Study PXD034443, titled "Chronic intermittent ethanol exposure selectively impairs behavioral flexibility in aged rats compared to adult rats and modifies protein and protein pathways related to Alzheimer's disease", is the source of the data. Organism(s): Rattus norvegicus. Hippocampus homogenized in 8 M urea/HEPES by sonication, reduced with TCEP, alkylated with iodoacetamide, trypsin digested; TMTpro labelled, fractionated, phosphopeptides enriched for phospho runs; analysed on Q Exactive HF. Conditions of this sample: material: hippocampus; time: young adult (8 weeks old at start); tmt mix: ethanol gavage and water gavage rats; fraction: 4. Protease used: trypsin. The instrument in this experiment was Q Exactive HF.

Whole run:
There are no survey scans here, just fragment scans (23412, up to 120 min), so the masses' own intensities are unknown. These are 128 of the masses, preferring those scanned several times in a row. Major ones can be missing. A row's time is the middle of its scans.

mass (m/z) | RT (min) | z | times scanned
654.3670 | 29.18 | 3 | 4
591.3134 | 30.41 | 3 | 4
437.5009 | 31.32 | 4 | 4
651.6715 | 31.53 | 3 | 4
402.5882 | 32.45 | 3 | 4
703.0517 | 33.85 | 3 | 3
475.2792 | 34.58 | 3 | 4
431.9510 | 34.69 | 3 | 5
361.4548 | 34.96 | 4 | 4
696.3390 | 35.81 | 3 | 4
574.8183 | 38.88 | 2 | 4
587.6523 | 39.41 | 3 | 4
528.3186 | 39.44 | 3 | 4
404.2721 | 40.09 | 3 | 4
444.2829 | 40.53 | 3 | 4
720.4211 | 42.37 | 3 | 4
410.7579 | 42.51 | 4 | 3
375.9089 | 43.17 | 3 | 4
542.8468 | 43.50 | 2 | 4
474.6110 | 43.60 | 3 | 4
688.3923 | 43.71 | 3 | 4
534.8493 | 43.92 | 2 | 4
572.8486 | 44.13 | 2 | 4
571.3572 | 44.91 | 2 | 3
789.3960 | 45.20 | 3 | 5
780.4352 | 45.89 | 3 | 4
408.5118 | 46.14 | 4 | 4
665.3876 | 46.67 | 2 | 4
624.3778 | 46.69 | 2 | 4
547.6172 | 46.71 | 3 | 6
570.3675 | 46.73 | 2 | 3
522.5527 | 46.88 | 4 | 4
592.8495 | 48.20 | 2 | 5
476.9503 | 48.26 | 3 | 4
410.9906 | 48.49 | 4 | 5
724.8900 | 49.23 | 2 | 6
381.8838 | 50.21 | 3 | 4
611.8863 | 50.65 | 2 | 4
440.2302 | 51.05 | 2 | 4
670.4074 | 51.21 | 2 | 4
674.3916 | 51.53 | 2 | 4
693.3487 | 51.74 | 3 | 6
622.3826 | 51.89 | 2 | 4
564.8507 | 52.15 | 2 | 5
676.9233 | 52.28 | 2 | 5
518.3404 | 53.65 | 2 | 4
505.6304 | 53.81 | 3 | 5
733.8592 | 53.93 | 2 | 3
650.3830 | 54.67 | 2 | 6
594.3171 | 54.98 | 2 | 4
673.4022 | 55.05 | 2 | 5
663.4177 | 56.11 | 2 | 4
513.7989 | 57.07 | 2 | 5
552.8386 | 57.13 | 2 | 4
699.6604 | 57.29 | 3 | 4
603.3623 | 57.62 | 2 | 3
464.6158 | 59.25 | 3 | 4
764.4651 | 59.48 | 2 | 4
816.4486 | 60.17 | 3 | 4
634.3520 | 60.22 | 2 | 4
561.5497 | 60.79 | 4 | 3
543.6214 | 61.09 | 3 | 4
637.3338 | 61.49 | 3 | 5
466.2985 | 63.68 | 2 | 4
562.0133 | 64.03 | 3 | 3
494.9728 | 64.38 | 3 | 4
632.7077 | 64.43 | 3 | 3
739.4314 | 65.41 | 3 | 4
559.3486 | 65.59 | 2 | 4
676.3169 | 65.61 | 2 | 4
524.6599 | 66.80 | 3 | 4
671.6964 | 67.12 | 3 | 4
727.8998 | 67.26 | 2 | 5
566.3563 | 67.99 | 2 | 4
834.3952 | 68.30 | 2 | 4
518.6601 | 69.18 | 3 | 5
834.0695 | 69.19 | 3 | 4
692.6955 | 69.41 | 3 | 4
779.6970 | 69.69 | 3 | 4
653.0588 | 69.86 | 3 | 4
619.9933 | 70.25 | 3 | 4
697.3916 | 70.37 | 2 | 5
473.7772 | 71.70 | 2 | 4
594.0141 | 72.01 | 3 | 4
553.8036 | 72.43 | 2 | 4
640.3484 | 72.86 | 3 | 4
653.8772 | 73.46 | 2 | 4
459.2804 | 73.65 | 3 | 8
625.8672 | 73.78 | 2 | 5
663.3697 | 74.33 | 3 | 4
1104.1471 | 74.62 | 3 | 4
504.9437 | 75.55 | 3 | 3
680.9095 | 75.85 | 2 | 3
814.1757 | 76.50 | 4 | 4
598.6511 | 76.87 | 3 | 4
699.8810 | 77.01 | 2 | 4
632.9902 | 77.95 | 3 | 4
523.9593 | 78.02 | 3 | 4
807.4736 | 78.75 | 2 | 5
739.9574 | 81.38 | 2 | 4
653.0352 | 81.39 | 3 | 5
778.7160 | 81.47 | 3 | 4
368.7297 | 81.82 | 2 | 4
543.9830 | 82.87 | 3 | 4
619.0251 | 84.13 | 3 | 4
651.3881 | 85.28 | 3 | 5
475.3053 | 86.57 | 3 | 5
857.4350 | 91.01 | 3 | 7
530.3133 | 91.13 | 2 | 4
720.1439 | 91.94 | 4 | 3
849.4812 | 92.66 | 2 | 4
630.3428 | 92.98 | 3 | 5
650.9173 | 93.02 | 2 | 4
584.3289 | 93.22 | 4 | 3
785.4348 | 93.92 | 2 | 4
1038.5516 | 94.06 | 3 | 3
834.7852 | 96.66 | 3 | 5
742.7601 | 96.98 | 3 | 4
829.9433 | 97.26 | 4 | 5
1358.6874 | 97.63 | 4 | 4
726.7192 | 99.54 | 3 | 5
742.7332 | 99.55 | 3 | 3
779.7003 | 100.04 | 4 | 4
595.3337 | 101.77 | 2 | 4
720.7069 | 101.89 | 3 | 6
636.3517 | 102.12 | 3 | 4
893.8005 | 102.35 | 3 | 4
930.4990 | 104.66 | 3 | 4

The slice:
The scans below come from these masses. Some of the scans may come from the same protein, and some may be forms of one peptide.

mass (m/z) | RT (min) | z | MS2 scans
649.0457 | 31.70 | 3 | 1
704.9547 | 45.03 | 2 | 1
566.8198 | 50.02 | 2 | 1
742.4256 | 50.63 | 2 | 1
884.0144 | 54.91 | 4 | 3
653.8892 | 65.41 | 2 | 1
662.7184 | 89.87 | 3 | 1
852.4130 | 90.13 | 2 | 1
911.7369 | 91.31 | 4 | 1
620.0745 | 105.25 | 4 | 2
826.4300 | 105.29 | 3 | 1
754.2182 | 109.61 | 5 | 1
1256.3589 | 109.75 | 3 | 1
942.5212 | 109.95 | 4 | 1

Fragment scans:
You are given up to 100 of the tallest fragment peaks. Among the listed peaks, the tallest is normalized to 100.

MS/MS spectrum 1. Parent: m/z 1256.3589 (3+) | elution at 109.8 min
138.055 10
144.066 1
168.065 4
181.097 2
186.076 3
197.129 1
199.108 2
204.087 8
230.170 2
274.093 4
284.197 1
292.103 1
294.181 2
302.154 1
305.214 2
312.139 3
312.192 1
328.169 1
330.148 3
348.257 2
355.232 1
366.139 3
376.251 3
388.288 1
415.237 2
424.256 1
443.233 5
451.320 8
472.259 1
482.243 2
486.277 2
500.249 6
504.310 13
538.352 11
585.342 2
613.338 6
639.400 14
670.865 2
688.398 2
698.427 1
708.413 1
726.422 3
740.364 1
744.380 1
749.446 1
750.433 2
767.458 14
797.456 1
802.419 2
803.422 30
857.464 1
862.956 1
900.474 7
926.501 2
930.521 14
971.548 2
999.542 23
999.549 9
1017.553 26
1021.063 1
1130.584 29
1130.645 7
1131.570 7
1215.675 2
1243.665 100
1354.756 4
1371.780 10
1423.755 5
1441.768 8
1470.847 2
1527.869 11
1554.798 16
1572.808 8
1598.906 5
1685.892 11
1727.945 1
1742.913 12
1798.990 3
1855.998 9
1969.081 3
Candidate: (+304.21)-AQPSDPVMLPTMIGLLAEAGVQLLSYQTSK(+304.21)
Match probability: 0.99
Other possibilities: none in contention
Source protein: D-3-phosphoglycerate dehydrogenase (Phgdh, O08651)
Annotated peaks:
451.320  y1
538.352  y2
639.400  y3
767.458  y4
930.521  y5
1017.553  y6
1130.645  y7
1371.780  y9
1470.847  y10
1527.869  y11
1598.906  y12
1727.945  y13
1798.990  y14
376.251  b1
504.310  b2
688.398  b4
803.422  b5
900.474  b6
999.542  b7
1130.584  b8
1243.665  b9
1441.768  b11
1572.808  b12
1685.892  b13
1742.913  b14
1855.998  b15
1969.081  b16
749.446  y4-H2O
750.433  y4-NH3
1354.756  y9-NH3
1423.755  b11-H2O
1554.798  b12-H2O
348.257  a1
971.548  a7
1215.675  a9
181.097  internal PT-H2O
197.129  internal PV
199.108  internal PT
284.197  internal IGL
294.181  internal LPT-H2O
302.154  internal MIG
312.139  internal PTM-H2O
312.192  internal LPT
328.169  internal PVM
330.148  internal PTM
355.232  internal QLL
415.237  internal MIGL
443.233  internal MLPT
613.338  internal PTMIGL
305.214  whole tag

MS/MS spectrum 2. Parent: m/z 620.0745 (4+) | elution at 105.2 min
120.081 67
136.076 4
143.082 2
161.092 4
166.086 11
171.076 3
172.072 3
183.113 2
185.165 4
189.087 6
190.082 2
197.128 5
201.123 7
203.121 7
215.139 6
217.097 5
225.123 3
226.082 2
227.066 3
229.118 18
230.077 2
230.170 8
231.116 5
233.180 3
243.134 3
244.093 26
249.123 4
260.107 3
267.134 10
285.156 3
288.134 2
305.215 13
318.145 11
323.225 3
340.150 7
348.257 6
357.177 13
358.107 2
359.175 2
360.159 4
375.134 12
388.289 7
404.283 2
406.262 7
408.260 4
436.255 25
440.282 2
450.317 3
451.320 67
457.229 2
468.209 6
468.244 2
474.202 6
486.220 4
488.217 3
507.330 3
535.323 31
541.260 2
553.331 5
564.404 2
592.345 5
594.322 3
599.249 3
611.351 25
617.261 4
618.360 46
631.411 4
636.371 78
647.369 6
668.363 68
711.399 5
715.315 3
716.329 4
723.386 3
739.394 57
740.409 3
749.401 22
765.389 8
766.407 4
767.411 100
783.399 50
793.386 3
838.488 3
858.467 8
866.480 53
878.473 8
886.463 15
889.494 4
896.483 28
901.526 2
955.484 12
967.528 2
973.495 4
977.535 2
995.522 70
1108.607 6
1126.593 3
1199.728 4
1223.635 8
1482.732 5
Candidate: (+304.21)-MVTMVEIDQMVIDGC(+57.02)K(+304.21)
Match probability: 0.99
Other possibilities: none in contention
Source protein: Spermine synthase (Sms, Q3MIE9)
Annotated peaks:
451.320  y1
611.351  y2
783.399  y4
896.483  y5
1126.593  y7
436.255  b1
535.323  b2
636.371  b3
767.411  b4
866.480  b5
995.522  b6
1108.607  b7
1223.635  b8
1482.732  b10
594.322  y2-NH3
765.389  y4-H2O
878.473  y5-H2O
977.535  y6-H2O
618.360  b3-H2O
749.401  b4-H2O
408.260  a1
507.330  a2
838.488  a5
967.528  a6
183.113  internal VT-H2O
201.123  internal VT
203.121  internal MV-CO
215.139  internal EI-CO
225.123  internal EI-H2O
229.118  internal VE
231.116  internal MV
243.134  internal EI
244.093  internal DQ
260.107  internal QM
357.177  internal IDQ
359.175  internal QMV
360.159  internal MVE
375.134  internal DQM
457.229  internal VEID
474.202  internal DQMV
486.220  internal EIDQ
488.217  internal IDQM
305.215  whole tag

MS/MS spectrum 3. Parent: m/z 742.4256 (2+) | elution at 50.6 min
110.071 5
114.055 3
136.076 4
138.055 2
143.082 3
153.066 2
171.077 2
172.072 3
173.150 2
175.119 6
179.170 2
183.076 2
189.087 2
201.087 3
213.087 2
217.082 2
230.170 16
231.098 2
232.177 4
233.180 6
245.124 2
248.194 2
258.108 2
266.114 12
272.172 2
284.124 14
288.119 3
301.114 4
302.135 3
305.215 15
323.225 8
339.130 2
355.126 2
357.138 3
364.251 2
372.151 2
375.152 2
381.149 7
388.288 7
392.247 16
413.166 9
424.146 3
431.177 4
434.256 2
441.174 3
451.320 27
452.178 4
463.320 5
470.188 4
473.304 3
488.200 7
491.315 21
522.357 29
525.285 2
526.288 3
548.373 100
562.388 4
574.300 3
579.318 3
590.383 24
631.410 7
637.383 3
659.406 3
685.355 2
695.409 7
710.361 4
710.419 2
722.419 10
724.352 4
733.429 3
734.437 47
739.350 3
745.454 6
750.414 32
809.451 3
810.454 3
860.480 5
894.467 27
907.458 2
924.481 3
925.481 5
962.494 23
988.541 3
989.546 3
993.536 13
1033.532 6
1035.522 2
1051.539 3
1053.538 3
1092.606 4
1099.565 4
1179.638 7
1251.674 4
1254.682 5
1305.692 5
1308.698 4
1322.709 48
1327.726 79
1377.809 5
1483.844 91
Candidate: (+304.21)-SVVC(+57.02)PDAK(+304.21)
Match probability: 0.99
Other possibilities: none in contention
Source protein: Progranulin (Grn, P23785)
Annotated peaks:
451.320  y1
522.357  y2
637.383  y3
734.437  y4
894.467  y5
993.536  y6
1092.606  y7
392.247  b1
491.315  b2
590.383  b3
750.414  b4
962.494  b6
1033.532  b7
473.304  b2-H2O
364.251  a1
463.320  a2
562.388  a3
722.419  a4
1483.844  prec
284.124  internal PDA
305.215  whole tag

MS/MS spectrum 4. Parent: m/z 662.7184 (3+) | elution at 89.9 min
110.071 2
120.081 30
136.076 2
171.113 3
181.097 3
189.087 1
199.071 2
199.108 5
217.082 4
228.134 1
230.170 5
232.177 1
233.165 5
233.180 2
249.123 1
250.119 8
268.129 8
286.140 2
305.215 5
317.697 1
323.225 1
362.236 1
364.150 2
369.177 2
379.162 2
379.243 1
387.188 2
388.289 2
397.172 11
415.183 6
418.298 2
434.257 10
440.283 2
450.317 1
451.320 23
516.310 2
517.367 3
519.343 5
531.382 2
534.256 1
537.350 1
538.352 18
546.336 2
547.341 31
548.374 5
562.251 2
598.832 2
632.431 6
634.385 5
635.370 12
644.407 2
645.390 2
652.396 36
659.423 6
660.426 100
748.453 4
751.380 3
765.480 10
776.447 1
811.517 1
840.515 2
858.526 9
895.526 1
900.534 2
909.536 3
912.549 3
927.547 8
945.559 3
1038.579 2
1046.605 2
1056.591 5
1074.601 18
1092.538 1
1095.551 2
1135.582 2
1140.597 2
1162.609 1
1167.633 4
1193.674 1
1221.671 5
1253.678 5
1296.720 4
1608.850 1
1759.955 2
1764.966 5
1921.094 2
Candidate: (+304.21)-EIIPTSEFINSK(+304.21)
Match probability: 0.99
Other possibilities: none in contention
Source protein: E3 ubiquitin-protein ligase TRIP12 (Trip12, F1LP64)
Annotated peaks:
451.320  y1
538.352  y2
652.396  y3
765.480  y4
912.549  y5
434.257  b1
547.341  b2
660.426  b3
858.526  b5
945.559  b6
1074.601  b7
1221.671  b8
634.385  y3-H2O
635.370  y3-NH3
317.697  y3-H2O(2+)
748.453  y4-NH3
895.526  y5-NH3
840.515  b5-H2O
927.547  b6-H2O
1056.591  b7-H2O
519.343  a2
632.431  a3
1046.605  a7
1193.674  a8
171.113  internal PT-CO
181.097  internal PT-H2O
189.087  internal TS
199.071  internal SE-H2O
199.108  internal PT
217.082  internal SE
228.134  internal IN
268.129  internal PTS-H2O
286.140  internal PTS
364.150  internal SEF
415.183  internal PTSE
562.251  internal PTSEF
120.081  immonium F
305.215  whole tag

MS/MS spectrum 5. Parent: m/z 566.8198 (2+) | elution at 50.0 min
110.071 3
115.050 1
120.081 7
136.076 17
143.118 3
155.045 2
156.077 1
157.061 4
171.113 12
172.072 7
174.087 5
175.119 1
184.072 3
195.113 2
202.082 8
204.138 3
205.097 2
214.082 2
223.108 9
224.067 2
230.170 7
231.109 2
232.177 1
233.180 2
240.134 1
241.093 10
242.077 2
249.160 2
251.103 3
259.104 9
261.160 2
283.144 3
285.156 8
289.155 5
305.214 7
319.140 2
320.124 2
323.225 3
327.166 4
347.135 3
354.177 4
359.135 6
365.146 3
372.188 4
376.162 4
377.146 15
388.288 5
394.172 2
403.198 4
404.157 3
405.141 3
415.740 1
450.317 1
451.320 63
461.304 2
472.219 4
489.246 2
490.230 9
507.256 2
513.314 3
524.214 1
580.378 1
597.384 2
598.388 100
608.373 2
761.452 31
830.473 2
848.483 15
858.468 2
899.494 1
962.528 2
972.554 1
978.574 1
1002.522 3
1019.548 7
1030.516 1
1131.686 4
Candidate: IGNSYFK(+304.21)
Match probability: 0.99
Other possibilities: none in contention
Source protein: Stress-induced-phosphoprotein 1 (Stip1, O35814)
Annotated peaks:
451.320  y1
598.388  y2
761.452  y3
848.483  y4
962.528  y5
1019.548  y6
171.113  b2
285.156  b3
372.188  b4
580.378  y2-H2O
830.473  y4-H2O
415.740  y4-H2O(2+)
1002.522  y6-NH3
354.177  b4-H2O
143.118  a2
172.072  internal GN
174.087  internal NS-CO
184.072  internal NS-H2O
202.082  internal NS
223.108  internal SY-CO
241.093  internal GNS-H2O
251.103  internal SY
259.104  internal GNS
347.135  internal NSY-H2O
365.146  internal NSY
120.081  immonium F
136.076  immonium Y
305.214  whole tag

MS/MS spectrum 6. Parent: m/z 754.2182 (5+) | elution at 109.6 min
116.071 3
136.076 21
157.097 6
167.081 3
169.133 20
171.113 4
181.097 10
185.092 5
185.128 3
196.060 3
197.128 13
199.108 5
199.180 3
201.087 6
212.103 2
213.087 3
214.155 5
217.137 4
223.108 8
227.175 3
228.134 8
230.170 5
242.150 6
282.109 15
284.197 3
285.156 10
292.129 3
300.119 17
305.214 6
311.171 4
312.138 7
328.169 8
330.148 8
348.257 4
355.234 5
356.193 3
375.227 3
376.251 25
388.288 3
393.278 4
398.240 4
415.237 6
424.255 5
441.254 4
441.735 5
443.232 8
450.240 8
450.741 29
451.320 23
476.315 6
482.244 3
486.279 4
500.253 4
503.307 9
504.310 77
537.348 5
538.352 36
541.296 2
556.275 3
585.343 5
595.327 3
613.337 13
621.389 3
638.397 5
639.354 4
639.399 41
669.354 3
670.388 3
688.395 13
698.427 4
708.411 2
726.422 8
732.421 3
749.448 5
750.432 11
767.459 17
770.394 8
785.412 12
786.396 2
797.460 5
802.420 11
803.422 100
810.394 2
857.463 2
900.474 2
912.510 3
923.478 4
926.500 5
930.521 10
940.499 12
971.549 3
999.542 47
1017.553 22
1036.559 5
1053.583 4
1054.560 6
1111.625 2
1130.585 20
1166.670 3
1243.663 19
Same neutral mass as scan 1, at another charge and at about the same time. Shared peaks include scan 1's b8, b9, y1, y2, y3, y4, y5 and y6.
Candidate: (+304.21)-AQPSDPVMLPTMIGLLAEAGVQLLSYQTSK(+304.21)
Match probability: 0.90
Other possibilities: none in contention
Source protein: D-3-phosphoglycerate dehydrogenase (Phgdh, O08651)
Annotated peaks:
451.320  y1
538.352  y2
639.399  y3
767.459  y4
930.521  y5
1017.553  y6
376.251  b1
504.310  b2
688.395  b4
803.422  b5
900.474  b6
999.542  b7
1130.585  b8
1243.663  b9
621.389  y3-H2O
749.448  y4-H2O
750.432  y4-NH3
375.227  y4-H2O(2+)
912.510  y5-H2O
670.388  b4-H2O
785.412  b5-H2O
786.396  b5-NH3
348.257  a1
476.315  a2
971.549  a7
157.097  internal GV
167.081  internal PS-H2O
169.133  internal PV-CO
171.113  internal IG
181.097  internal PT-H2O
185.092  internal PS
185.128  internal LA
197.128  internal PV
199.108  internal PT
199.180  internal LL-CO
201.087  internal AE
213.087  internal DP
214.155  internal QL-CO
227.175  internal LL
228.134  internal VQ
242.150  internal QL
282.109  internal PSD-H2O
284.197  internal IGL
285.156  internal GVQ
292.129  internal YQ
300.119  internal PSD
312.138  internal PTM-H2O
328.169  internal PVM
330.148  internal PTM
355.234  internal QLL
356.193  internal AGVQ
398.240  internal GVQL
415.237  internal MIGL
441.254  internal PVML
443.232  internal MLPT
500.253  internal PTMIG
613.337  internal PTMIGL
639.354  internal PVMLPT
136.076  immonium Y
305.214  whole tag

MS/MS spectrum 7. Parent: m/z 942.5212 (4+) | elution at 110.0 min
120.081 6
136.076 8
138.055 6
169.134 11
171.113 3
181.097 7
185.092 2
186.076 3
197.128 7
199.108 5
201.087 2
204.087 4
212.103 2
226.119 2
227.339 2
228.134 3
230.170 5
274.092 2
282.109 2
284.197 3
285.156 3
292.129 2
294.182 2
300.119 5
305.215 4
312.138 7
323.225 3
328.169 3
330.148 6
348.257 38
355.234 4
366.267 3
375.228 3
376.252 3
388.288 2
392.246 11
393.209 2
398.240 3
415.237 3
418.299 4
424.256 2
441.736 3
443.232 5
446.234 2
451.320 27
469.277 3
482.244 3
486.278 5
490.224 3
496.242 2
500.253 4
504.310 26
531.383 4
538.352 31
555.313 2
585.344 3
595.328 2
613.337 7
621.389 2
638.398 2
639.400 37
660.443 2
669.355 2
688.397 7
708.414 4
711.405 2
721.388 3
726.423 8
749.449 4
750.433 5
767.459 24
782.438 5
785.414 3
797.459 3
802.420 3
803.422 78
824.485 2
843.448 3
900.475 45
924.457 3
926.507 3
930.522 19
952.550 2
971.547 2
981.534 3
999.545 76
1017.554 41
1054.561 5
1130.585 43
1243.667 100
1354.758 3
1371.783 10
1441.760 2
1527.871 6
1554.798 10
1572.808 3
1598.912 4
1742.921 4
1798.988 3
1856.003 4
The same neutral mass as scan 1, in a different charge state and at about the same time. Recurring here: scan 1's y3, y4, y5, y6, y9, y11, y12 and y14.
Candidate: (+304.21)-AQPSDPVMLPTMIGLLAEAGVQLLSYQTSK(+304.21)
Match probability: 0.99
Other possibilities: none in contention
Source protein: D-3-phosphoglycerate dehydrogenase (Phgdh, O08651)
Annotated peaks:
451.320  y1
538.352  y2
639.400  y3
767.459  y4
930.522  y5
1017.554  y6
1371.783  y9
1527.871  y11
1598.912  y12
1798.988  y14
376.252  b1
504.310  b2
688.397  b4
803.422  b5
900.475  b6
999.545  b7
1130.585  b8
1243.667  b9
1441.760  b11
1572.808  b12
1742.921  b14
1856.003  b15
621.389  y3-H2O
749.449  y4-H2O
750.433  y4-NH3
375.228  y4-H2O(2+)
1354.758  y9-NH3
785.414  b5-H2O
981.534  b7-H2O
1554.798  b12-H2O
348.257  a1
971.547  a7
169.134  internal PV-CO
171.113  internal IG
181.097  internal PT-H2O
185.092  internal PS
197.128  internal PV
199.108  internal PT
201.087  internal AE
226.119  internal QP
228.134  internal VQ
282.109  internal PSD-H2O
284.197  internal IGL
285.156  internal GVQ
292.129  internal YQ
300.119  internal PSD
312.138  internal PTM-H2O
328.169  internal PVM
330.148  internal PTM
355.234  internal QLL
398.240  internal GVQL
415.237  internal MIGL
443.232  internal MLPT
496.242  internal PSDPV
500.253  internal PTMIG
613.337  internal PTMIGL
136.076  immonium Y
305.215  whole tag

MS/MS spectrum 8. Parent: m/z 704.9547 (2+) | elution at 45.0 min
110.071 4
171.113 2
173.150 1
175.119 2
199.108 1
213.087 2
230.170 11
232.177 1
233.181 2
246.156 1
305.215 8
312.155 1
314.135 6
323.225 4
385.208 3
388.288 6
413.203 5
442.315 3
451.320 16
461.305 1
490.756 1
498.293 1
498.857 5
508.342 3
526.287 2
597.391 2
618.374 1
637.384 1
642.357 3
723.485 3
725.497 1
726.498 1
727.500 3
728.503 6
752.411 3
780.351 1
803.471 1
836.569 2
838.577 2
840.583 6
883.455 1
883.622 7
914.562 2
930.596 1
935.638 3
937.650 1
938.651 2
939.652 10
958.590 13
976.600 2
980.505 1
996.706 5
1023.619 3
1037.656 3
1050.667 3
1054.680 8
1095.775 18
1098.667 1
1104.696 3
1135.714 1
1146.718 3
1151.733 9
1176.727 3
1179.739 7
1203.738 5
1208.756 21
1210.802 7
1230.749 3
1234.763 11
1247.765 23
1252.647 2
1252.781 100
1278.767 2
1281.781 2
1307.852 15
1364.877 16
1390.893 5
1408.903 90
Candidate: TPDVLK(+304.21)K(+304.21)
Match probability: 0.99
Other possibilities: none in contention
Source protein: Stress-induced-phosphoprotein 1 (Stip1, O35814)
Annotated peaks:
451.320  y1
883.622  y2
996.706  y3
1095.775  y4
1210.802  y5
1307.852  y6
199.108  b2
314.135  b3
413.203  b4
526.287  b5
958.590  b6
597.391  y5-NH3(2+)
171.113  a2
385.208  a4
498.293  a5
930.596  a6
1408.903  prec
305.215  whole tag

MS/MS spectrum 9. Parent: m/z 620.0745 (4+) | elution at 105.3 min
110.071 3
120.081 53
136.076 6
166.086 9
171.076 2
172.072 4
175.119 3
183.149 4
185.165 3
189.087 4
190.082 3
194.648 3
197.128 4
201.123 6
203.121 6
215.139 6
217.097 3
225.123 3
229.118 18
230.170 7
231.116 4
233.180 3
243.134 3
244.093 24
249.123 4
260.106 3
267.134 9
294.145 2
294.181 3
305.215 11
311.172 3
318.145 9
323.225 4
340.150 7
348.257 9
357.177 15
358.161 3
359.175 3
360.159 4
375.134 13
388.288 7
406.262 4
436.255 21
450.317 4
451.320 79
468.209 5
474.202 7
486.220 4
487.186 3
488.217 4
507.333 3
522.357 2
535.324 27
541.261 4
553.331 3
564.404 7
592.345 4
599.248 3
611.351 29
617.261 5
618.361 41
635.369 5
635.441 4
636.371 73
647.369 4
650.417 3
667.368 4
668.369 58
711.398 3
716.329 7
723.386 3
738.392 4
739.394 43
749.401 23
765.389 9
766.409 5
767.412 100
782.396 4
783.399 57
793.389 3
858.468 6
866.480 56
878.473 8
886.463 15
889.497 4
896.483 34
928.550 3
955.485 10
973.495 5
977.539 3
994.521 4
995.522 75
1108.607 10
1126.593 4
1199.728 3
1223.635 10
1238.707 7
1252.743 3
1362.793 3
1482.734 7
Same precursor as scan 2 and at about the same time. Shared peaks include that scan's b7, b8, b10, y1, y2, y4, y5 and y7.
Candidate: (+304.21)-MVTMVEIDQMVIDGC(+57.02)K(+304.21)
Match probability: 0.99
Other possibilities: none in contention
Source protein: Spermine synthase (Sms, Q3MIE9)
Annotated peaks:
451.320  y1
611.351  y2
668.369  y3
783.399  y4
896.483  y5
1126.593  y7
436.255  b1
535.324  b2
636.371  b3
767.412  b4
866.480  b5
995.522  b6
1108.607  b7
1223.635  b8
1482.734  b10
765.389  y4-H2O
878.473  y5-H2O
977.539  y6-H2O
618.361  b3-H2O
749.401  b4-H2O
507.333  a2
201.123  internal VT
203.121  internal MV-CO
215.139  internal EI-CO
225.123  internal EI-H2O
229.118  internal VE
231.116  internal MV
243.134  internal EI
244.093  internal DQ
260.106  internal QM
340.150  internal EID-H2O
357.177  internal IDQ
358.161  internal EID
359.175  internal QMV
360.159  internal MVE
375.134  internal DQM
474.202  internal DQMV
486.220  internal EIDQ
488.217  internal IDQM
305.215  whole tag

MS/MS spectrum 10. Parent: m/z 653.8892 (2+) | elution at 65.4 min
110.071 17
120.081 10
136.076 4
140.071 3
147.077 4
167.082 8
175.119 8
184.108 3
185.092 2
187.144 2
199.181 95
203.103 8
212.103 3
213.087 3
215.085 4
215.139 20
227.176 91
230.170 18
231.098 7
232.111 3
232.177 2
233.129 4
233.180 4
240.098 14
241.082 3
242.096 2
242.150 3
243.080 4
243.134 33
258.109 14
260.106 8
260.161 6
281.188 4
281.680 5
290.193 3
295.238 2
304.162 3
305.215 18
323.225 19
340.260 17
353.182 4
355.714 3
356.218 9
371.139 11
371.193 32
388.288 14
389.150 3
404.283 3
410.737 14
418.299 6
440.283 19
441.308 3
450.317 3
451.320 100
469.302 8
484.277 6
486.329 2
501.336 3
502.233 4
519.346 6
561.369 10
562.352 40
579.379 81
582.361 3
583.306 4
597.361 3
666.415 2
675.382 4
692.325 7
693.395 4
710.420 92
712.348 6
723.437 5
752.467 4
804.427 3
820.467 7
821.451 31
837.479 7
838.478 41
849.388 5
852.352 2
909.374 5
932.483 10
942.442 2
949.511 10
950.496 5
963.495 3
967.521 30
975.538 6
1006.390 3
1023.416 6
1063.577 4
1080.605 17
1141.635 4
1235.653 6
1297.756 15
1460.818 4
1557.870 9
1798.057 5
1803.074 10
Candidate: LILEQMQK(+304.21)
Match probability: 0.99
Other possibilities: none in contention
Source protein: Stress-induced-phosphoprotein 1 (Stip1, O35814)
Annotated peaks:
451.320  y1
579.379  y2
710.420  y3
838.478  y4
967.521  y5
1080.605  y6
227.176  b2
340.260  b3
469.302  b4
597.361  b5
561.369  y2-H2O
562.352  y2-NH3
693.395  y3-NH3
820.467  y4-H2O
821.451  y4-NH3
949.511  y5-H2O
950.496  y5-NH3
1063.577  y6-NH3
199.181  a2
441.308  a4
215.139  internal LE-CO
232.111  internal QM-CO
240.098  internal EQ-H2O
243.134  internal LE
258.109  internal EQ
260.106  internal QM
353.182  internal LEQ-H2O
356.218  internal ILE
371.139  internal EQM-H2O
371.193  internal LEQ
389.150  internal EQM
484.277  internal ILEQ
502.233  internal LEQM
305.215  whole tag

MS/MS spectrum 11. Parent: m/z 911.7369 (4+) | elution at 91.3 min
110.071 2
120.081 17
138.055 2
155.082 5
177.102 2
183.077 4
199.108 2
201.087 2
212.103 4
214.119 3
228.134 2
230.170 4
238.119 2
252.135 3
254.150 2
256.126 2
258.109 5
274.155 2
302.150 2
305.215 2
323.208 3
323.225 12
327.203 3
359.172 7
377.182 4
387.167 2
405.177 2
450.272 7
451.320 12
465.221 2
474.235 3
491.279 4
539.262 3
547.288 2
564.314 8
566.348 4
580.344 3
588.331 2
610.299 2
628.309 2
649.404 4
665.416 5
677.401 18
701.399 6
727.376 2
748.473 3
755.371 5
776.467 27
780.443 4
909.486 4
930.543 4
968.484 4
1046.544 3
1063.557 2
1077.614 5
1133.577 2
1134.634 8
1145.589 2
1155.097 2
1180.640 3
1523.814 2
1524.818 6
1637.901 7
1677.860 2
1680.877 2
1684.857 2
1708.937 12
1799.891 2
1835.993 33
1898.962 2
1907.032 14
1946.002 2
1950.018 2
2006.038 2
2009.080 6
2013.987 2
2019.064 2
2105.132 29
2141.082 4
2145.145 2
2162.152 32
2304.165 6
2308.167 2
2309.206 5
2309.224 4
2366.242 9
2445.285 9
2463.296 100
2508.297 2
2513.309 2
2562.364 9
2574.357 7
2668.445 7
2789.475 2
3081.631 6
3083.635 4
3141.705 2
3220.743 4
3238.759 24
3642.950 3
Candidate: no reliable match

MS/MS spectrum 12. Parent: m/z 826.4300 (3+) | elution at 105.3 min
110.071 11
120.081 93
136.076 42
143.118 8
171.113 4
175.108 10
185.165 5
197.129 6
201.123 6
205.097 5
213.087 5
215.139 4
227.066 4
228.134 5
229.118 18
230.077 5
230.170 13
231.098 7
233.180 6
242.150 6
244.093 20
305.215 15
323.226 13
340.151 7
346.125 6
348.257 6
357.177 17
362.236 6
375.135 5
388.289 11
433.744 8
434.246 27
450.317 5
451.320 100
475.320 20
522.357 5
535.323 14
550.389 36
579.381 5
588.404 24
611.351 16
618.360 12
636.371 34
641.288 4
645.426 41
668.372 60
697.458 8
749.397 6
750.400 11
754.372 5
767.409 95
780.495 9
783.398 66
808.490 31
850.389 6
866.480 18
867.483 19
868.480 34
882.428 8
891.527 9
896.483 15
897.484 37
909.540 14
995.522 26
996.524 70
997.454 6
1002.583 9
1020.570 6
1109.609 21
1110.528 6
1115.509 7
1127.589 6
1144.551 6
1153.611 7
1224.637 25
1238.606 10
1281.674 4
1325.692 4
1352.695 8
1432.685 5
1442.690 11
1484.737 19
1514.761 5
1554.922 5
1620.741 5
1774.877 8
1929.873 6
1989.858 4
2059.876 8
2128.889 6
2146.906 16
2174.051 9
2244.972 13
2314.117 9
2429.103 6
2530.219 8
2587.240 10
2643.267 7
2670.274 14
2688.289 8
Same neutral mass as scan 2, at another charge and at about the same time. Recurring here: that scan's b3, b4, b5, b6, y1, y2, y4 and y5.
Candidate: (+304.21)-MVTMVEIDQMVIDGC(+57.02)K(+304.21)
Match probability: 0.99
Other possibilities: none in contention
Source protein: Spermine synthase (Sms, Q3MIE9)
Annotated peaks:
451.320  y1
611.351  y2
668.372  y3
783.398  y4
896.483  y5
535.323  b2
636.371  b3
767.409  b4
866.480  b5
995.522  b6
618.360  b3-H2O
749.397  b4-H2O
357.177  internal IDQ
375.135  internal DQM
305.215  whole tag
867.483  b5 isotope

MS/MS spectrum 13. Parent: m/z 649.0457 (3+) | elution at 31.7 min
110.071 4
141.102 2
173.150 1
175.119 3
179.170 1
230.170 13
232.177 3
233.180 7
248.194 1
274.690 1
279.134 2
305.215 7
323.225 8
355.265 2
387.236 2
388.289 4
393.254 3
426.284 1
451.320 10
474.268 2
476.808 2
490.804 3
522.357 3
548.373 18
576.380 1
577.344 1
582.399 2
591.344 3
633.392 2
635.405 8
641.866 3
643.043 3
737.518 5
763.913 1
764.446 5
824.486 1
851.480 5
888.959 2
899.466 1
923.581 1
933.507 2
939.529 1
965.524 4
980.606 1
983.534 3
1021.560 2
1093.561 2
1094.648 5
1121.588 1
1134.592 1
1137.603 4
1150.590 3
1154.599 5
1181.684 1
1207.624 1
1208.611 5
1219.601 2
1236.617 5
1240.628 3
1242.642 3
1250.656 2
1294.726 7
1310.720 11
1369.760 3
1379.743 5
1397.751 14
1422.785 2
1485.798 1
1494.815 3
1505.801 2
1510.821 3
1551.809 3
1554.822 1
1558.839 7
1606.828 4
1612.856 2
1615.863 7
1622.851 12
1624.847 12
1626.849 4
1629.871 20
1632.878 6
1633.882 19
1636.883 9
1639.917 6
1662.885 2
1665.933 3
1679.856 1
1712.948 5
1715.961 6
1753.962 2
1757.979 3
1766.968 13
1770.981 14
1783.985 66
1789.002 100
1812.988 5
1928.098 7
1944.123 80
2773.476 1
Candidate: (+304.21)-K(+304.21)NENSESPK(+304.21)
Match probability: 0.99
Other possibilities: none in contention
Source protein: RNA binding motif protein 28 (Rbm28, D4A5K7)
Annotated peaks:
451.320  y1
548.373  y2
274.690  y2(2+)
635.405  y3
764.446  y4
851.480  y5
965.524  y6
1208.611  y8
737.518  b1
426.284  b2(2+)
980.606  b3
490.804  b3(2+)
1094.648  b4
1181.684  b5
591.344  b5(2+)
1310.720  b6
1397.751  b7
1494.815  b8
1379.743  b7-H2O
1369.760  a7
643.043  prec-H2O(3+)
305.215  whole tag

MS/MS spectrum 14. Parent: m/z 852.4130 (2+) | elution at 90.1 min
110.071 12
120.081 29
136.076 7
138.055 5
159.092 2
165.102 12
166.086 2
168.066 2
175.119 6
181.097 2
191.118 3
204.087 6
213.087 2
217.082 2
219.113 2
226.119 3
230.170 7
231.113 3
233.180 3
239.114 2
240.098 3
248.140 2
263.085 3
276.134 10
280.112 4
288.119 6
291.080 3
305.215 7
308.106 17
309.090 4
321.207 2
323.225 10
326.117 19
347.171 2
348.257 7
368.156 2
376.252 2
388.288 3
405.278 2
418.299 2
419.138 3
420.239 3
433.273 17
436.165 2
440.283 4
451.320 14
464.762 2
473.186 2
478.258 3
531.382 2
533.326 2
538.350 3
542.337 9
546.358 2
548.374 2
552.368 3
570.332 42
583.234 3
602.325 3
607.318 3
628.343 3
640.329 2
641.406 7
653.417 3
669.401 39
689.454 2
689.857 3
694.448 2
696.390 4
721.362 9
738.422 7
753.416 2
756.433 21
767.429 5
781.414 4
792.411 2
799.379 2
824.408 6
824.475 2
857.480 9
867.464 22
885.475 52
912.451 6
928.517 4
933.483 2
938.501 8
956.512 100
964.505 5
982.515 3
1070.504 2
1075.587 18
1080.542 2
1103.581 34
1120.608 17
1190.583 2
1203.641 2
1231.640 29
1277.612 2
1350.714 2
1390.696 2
Candidate: (+304.21)-QHVSEAFQFC(+57.02)F
Match probability: 0.99
Other possibilities: none in contention
Source protein: D-3-phosphoglycerate dehydrogenase (Phgdh, O08651)
Annotated peaks:
166.086  y1
326.117  y2
473.186  y3
433.273  b1
570.332  b2
669.401  b3
756.433  b4
885.475  b5
956.512  b6
1103.581  b7
1231.640  b8
689.857  b9(2+)
308.106  y2-H2O
583.234  y4-H2O
738.422  b4-H2O
867.464  b5-H2O
938.501  b6-H2O
607.318  b8-H2O(2+)
405.278  a1
542.337  a2
641.406  a3
857.480  a5
928.517  a6
1075.587  a7
1203.641  a8
191.118  internal AF-CO
217.082  internal SE
219.113  internal AF
248.140  internal FQ-CO
276.134  internal FQ
288.119  internal SEA
347.171  internal AFQ
436.165  internal QFC(+57.02)
110.071  immonium H
120.081  immonium F
305.215  whole tag

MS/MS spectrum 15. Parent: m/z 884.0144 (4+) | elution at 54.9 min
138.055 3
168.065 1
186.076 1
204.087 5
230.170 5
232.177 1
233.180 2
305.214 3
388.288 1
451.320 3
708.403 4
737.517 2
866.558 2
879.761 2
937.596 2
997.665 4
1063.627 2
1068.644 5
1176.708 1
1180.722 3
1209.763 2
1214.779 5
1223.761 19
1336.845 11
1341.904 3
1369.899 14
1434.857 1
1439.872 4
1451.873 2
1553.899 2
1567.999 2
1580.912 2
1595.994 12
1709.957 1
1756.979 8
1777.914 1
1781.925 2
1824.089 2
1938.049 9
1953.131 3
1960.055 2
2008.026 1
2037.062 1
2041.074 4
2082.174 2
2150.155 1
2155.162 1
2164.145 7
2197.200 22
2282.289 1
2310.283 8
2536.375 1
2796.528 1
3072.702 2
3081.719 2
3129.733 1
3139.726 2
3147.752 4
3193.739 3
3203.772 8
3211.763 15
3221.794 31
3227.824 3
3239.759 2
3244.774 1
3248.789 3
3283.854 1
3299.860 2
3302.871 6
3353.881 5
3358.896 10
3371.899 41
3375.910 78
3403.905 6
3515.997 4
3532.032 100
Candidate: (+304.21)-K(+304.21)EAK(+304.21)PEPMEEDLPENK(+304.21)K(+304.21)
Match probability: 0.99
Other possibilities: none in contention
Source protein: Stress-induced-phosphoprotein 1 (Stip1, O35814)
Annotated peaks:
451.320  y1
997.665  y3
1223.761  y5
1336.845  y6
1451.873  y7
1580.912  y8
1709.957  y9
1938.049  y11
2164.145  y13
2796.528  y16
737.517  b1
866.558  b2
937.596  b3
1369.899  b4
1595.994  b6
1824.089  b8
1953.131  b9
2082.174  b10
2197.200  b11
2310.283  b12
2536.375  b14
1434.857  y7-NH3
1341.904  a4
1567.999  a6
2282.289  a12
879.761  prec-NH3(4+)
305.214  whole tag

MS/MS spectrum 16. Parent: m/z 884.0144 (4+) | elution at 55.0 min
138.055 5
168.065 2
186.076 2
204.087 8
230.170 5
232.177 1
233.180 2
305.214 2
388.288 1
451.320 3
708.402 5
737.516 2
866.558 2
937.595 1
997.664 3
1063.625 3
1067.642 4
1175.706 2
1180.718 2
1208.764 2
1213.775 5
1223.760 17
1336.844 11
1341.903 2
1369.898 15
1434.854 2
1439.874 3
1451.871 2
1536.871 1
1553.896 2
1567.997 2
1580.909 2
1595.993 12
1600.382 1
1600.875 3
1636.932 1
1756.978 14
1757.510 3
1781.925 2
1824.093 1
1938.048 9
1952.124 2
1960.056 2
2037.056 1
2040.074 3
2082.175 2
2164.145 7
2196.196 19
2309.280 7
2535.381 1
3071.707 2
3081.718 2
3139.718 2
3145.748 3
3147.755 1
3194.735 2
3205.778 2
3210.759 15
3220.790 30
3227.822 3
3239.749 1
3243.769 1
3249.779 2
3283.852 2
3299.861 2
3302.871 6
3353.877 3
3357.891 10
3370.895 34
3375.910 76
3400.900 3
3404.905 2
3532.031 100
Same precursor as scan 15 and at about the same time. Shared peaks include that scan's y1, y3, y5, y6, y7, y8, y11 and y13.
Candidate: (+304.21)-K(+304.21)EAK(+304.21)PEPMEEDLPENK(+304.21)K(+304.21)
Match probability: 0.99
Other possibilities: none in contention
Source protein: Stress-induced-phosphoprotein 1 (Stip1, O35814)
Annotated peaks:
451.320  y1
997.664  y3
1223.760  y5
1336.844  y6
1451.871  y7
1580.909  y8
1938.048  y11
2164.145  y13
737.516  b1
866.558  b2
937.595  b3
1369.898  b4
1595.993  b6
1824.093  b8
2082.175  b10
1434.854  y7-NH3
1341.903  a4
1567.997  a6
305.214  whole tag

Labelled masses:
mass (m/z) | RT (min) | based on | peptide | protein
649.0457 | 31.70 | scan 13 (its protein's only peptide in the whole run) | (+304.21)-K(+304.21)NENSESPK(+304.21) | Rbm28 (rests on one peptide)
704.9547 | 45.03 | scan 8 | TPDVLK(+304.21)K(+304.21) | Stip1
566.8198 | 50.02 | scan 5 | IGNSYFK(+304.21) | Stip1
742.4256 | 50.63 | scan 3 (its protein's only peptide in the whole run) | (+304.21)-SVVC(+57.02)PDAK(+304.21) | Grn (rests on one peptide)
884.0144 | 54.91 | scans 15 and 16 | (+304.21)-K(+304.21)EAK(+304.21)PEPMEEDLPENK(+304.21)K(+304.21) | Stip1
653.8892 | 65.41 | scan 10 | LILEQMQK(+304.21) | Stip1
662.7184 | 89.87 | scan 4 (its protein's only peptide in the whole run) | (+304.21)-EIIPTSEFINSK(+304.21) | Trip12 (rests on one peptide)
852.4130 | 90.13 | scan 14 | (+304.21)-QHVSEAFQFC(+57.02)F | Phgdh
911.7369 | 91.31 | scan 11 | unknown | -
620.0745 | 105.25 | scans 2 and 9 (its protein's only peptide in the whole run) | (+304.21)-MVTMVEIDQMVIDGC(+57.02)K(+304.21) | Sms (rests on one peptide)
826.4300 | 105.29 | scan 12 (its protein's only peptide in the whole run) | (+304.21)-MVTMVEIDQMVIDGC(+57.02)K(+304.21) | Sms (rests on one peptide)
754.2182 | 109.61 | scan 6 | (+304.21)-AQPSDPVMLPTMIGLLAEAGVQLLSYQTSK(+304.21) | Phgdh
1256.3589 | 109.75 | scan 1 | (+304.21)-AQPSDPVMLPTMIGLLAEAGVQLLSYQTSK(+304.21) | Phgdh
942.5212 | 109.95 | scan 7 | (+304.21)-AQPSDPVMLPTMIGLLAEAGVQLLSYQTSK(+304.21) | Phgdh

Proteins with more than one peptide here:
- Scans 1, 6, 7 and 14: 2 peptides of D-3-phosphoglycerate dehydrogenase (Phgdh, O08651). These scans cover residues 470-499 and 523-533 of its 533 residues.
- Scans 5, 8, 10, 15 and 16: 4 peptides of Stress-induced-phosphoprotein 1 (Stip1, O35814). These scans cover residues 207-223, 306-312, 332-338 and 506-513 of its 543 residues.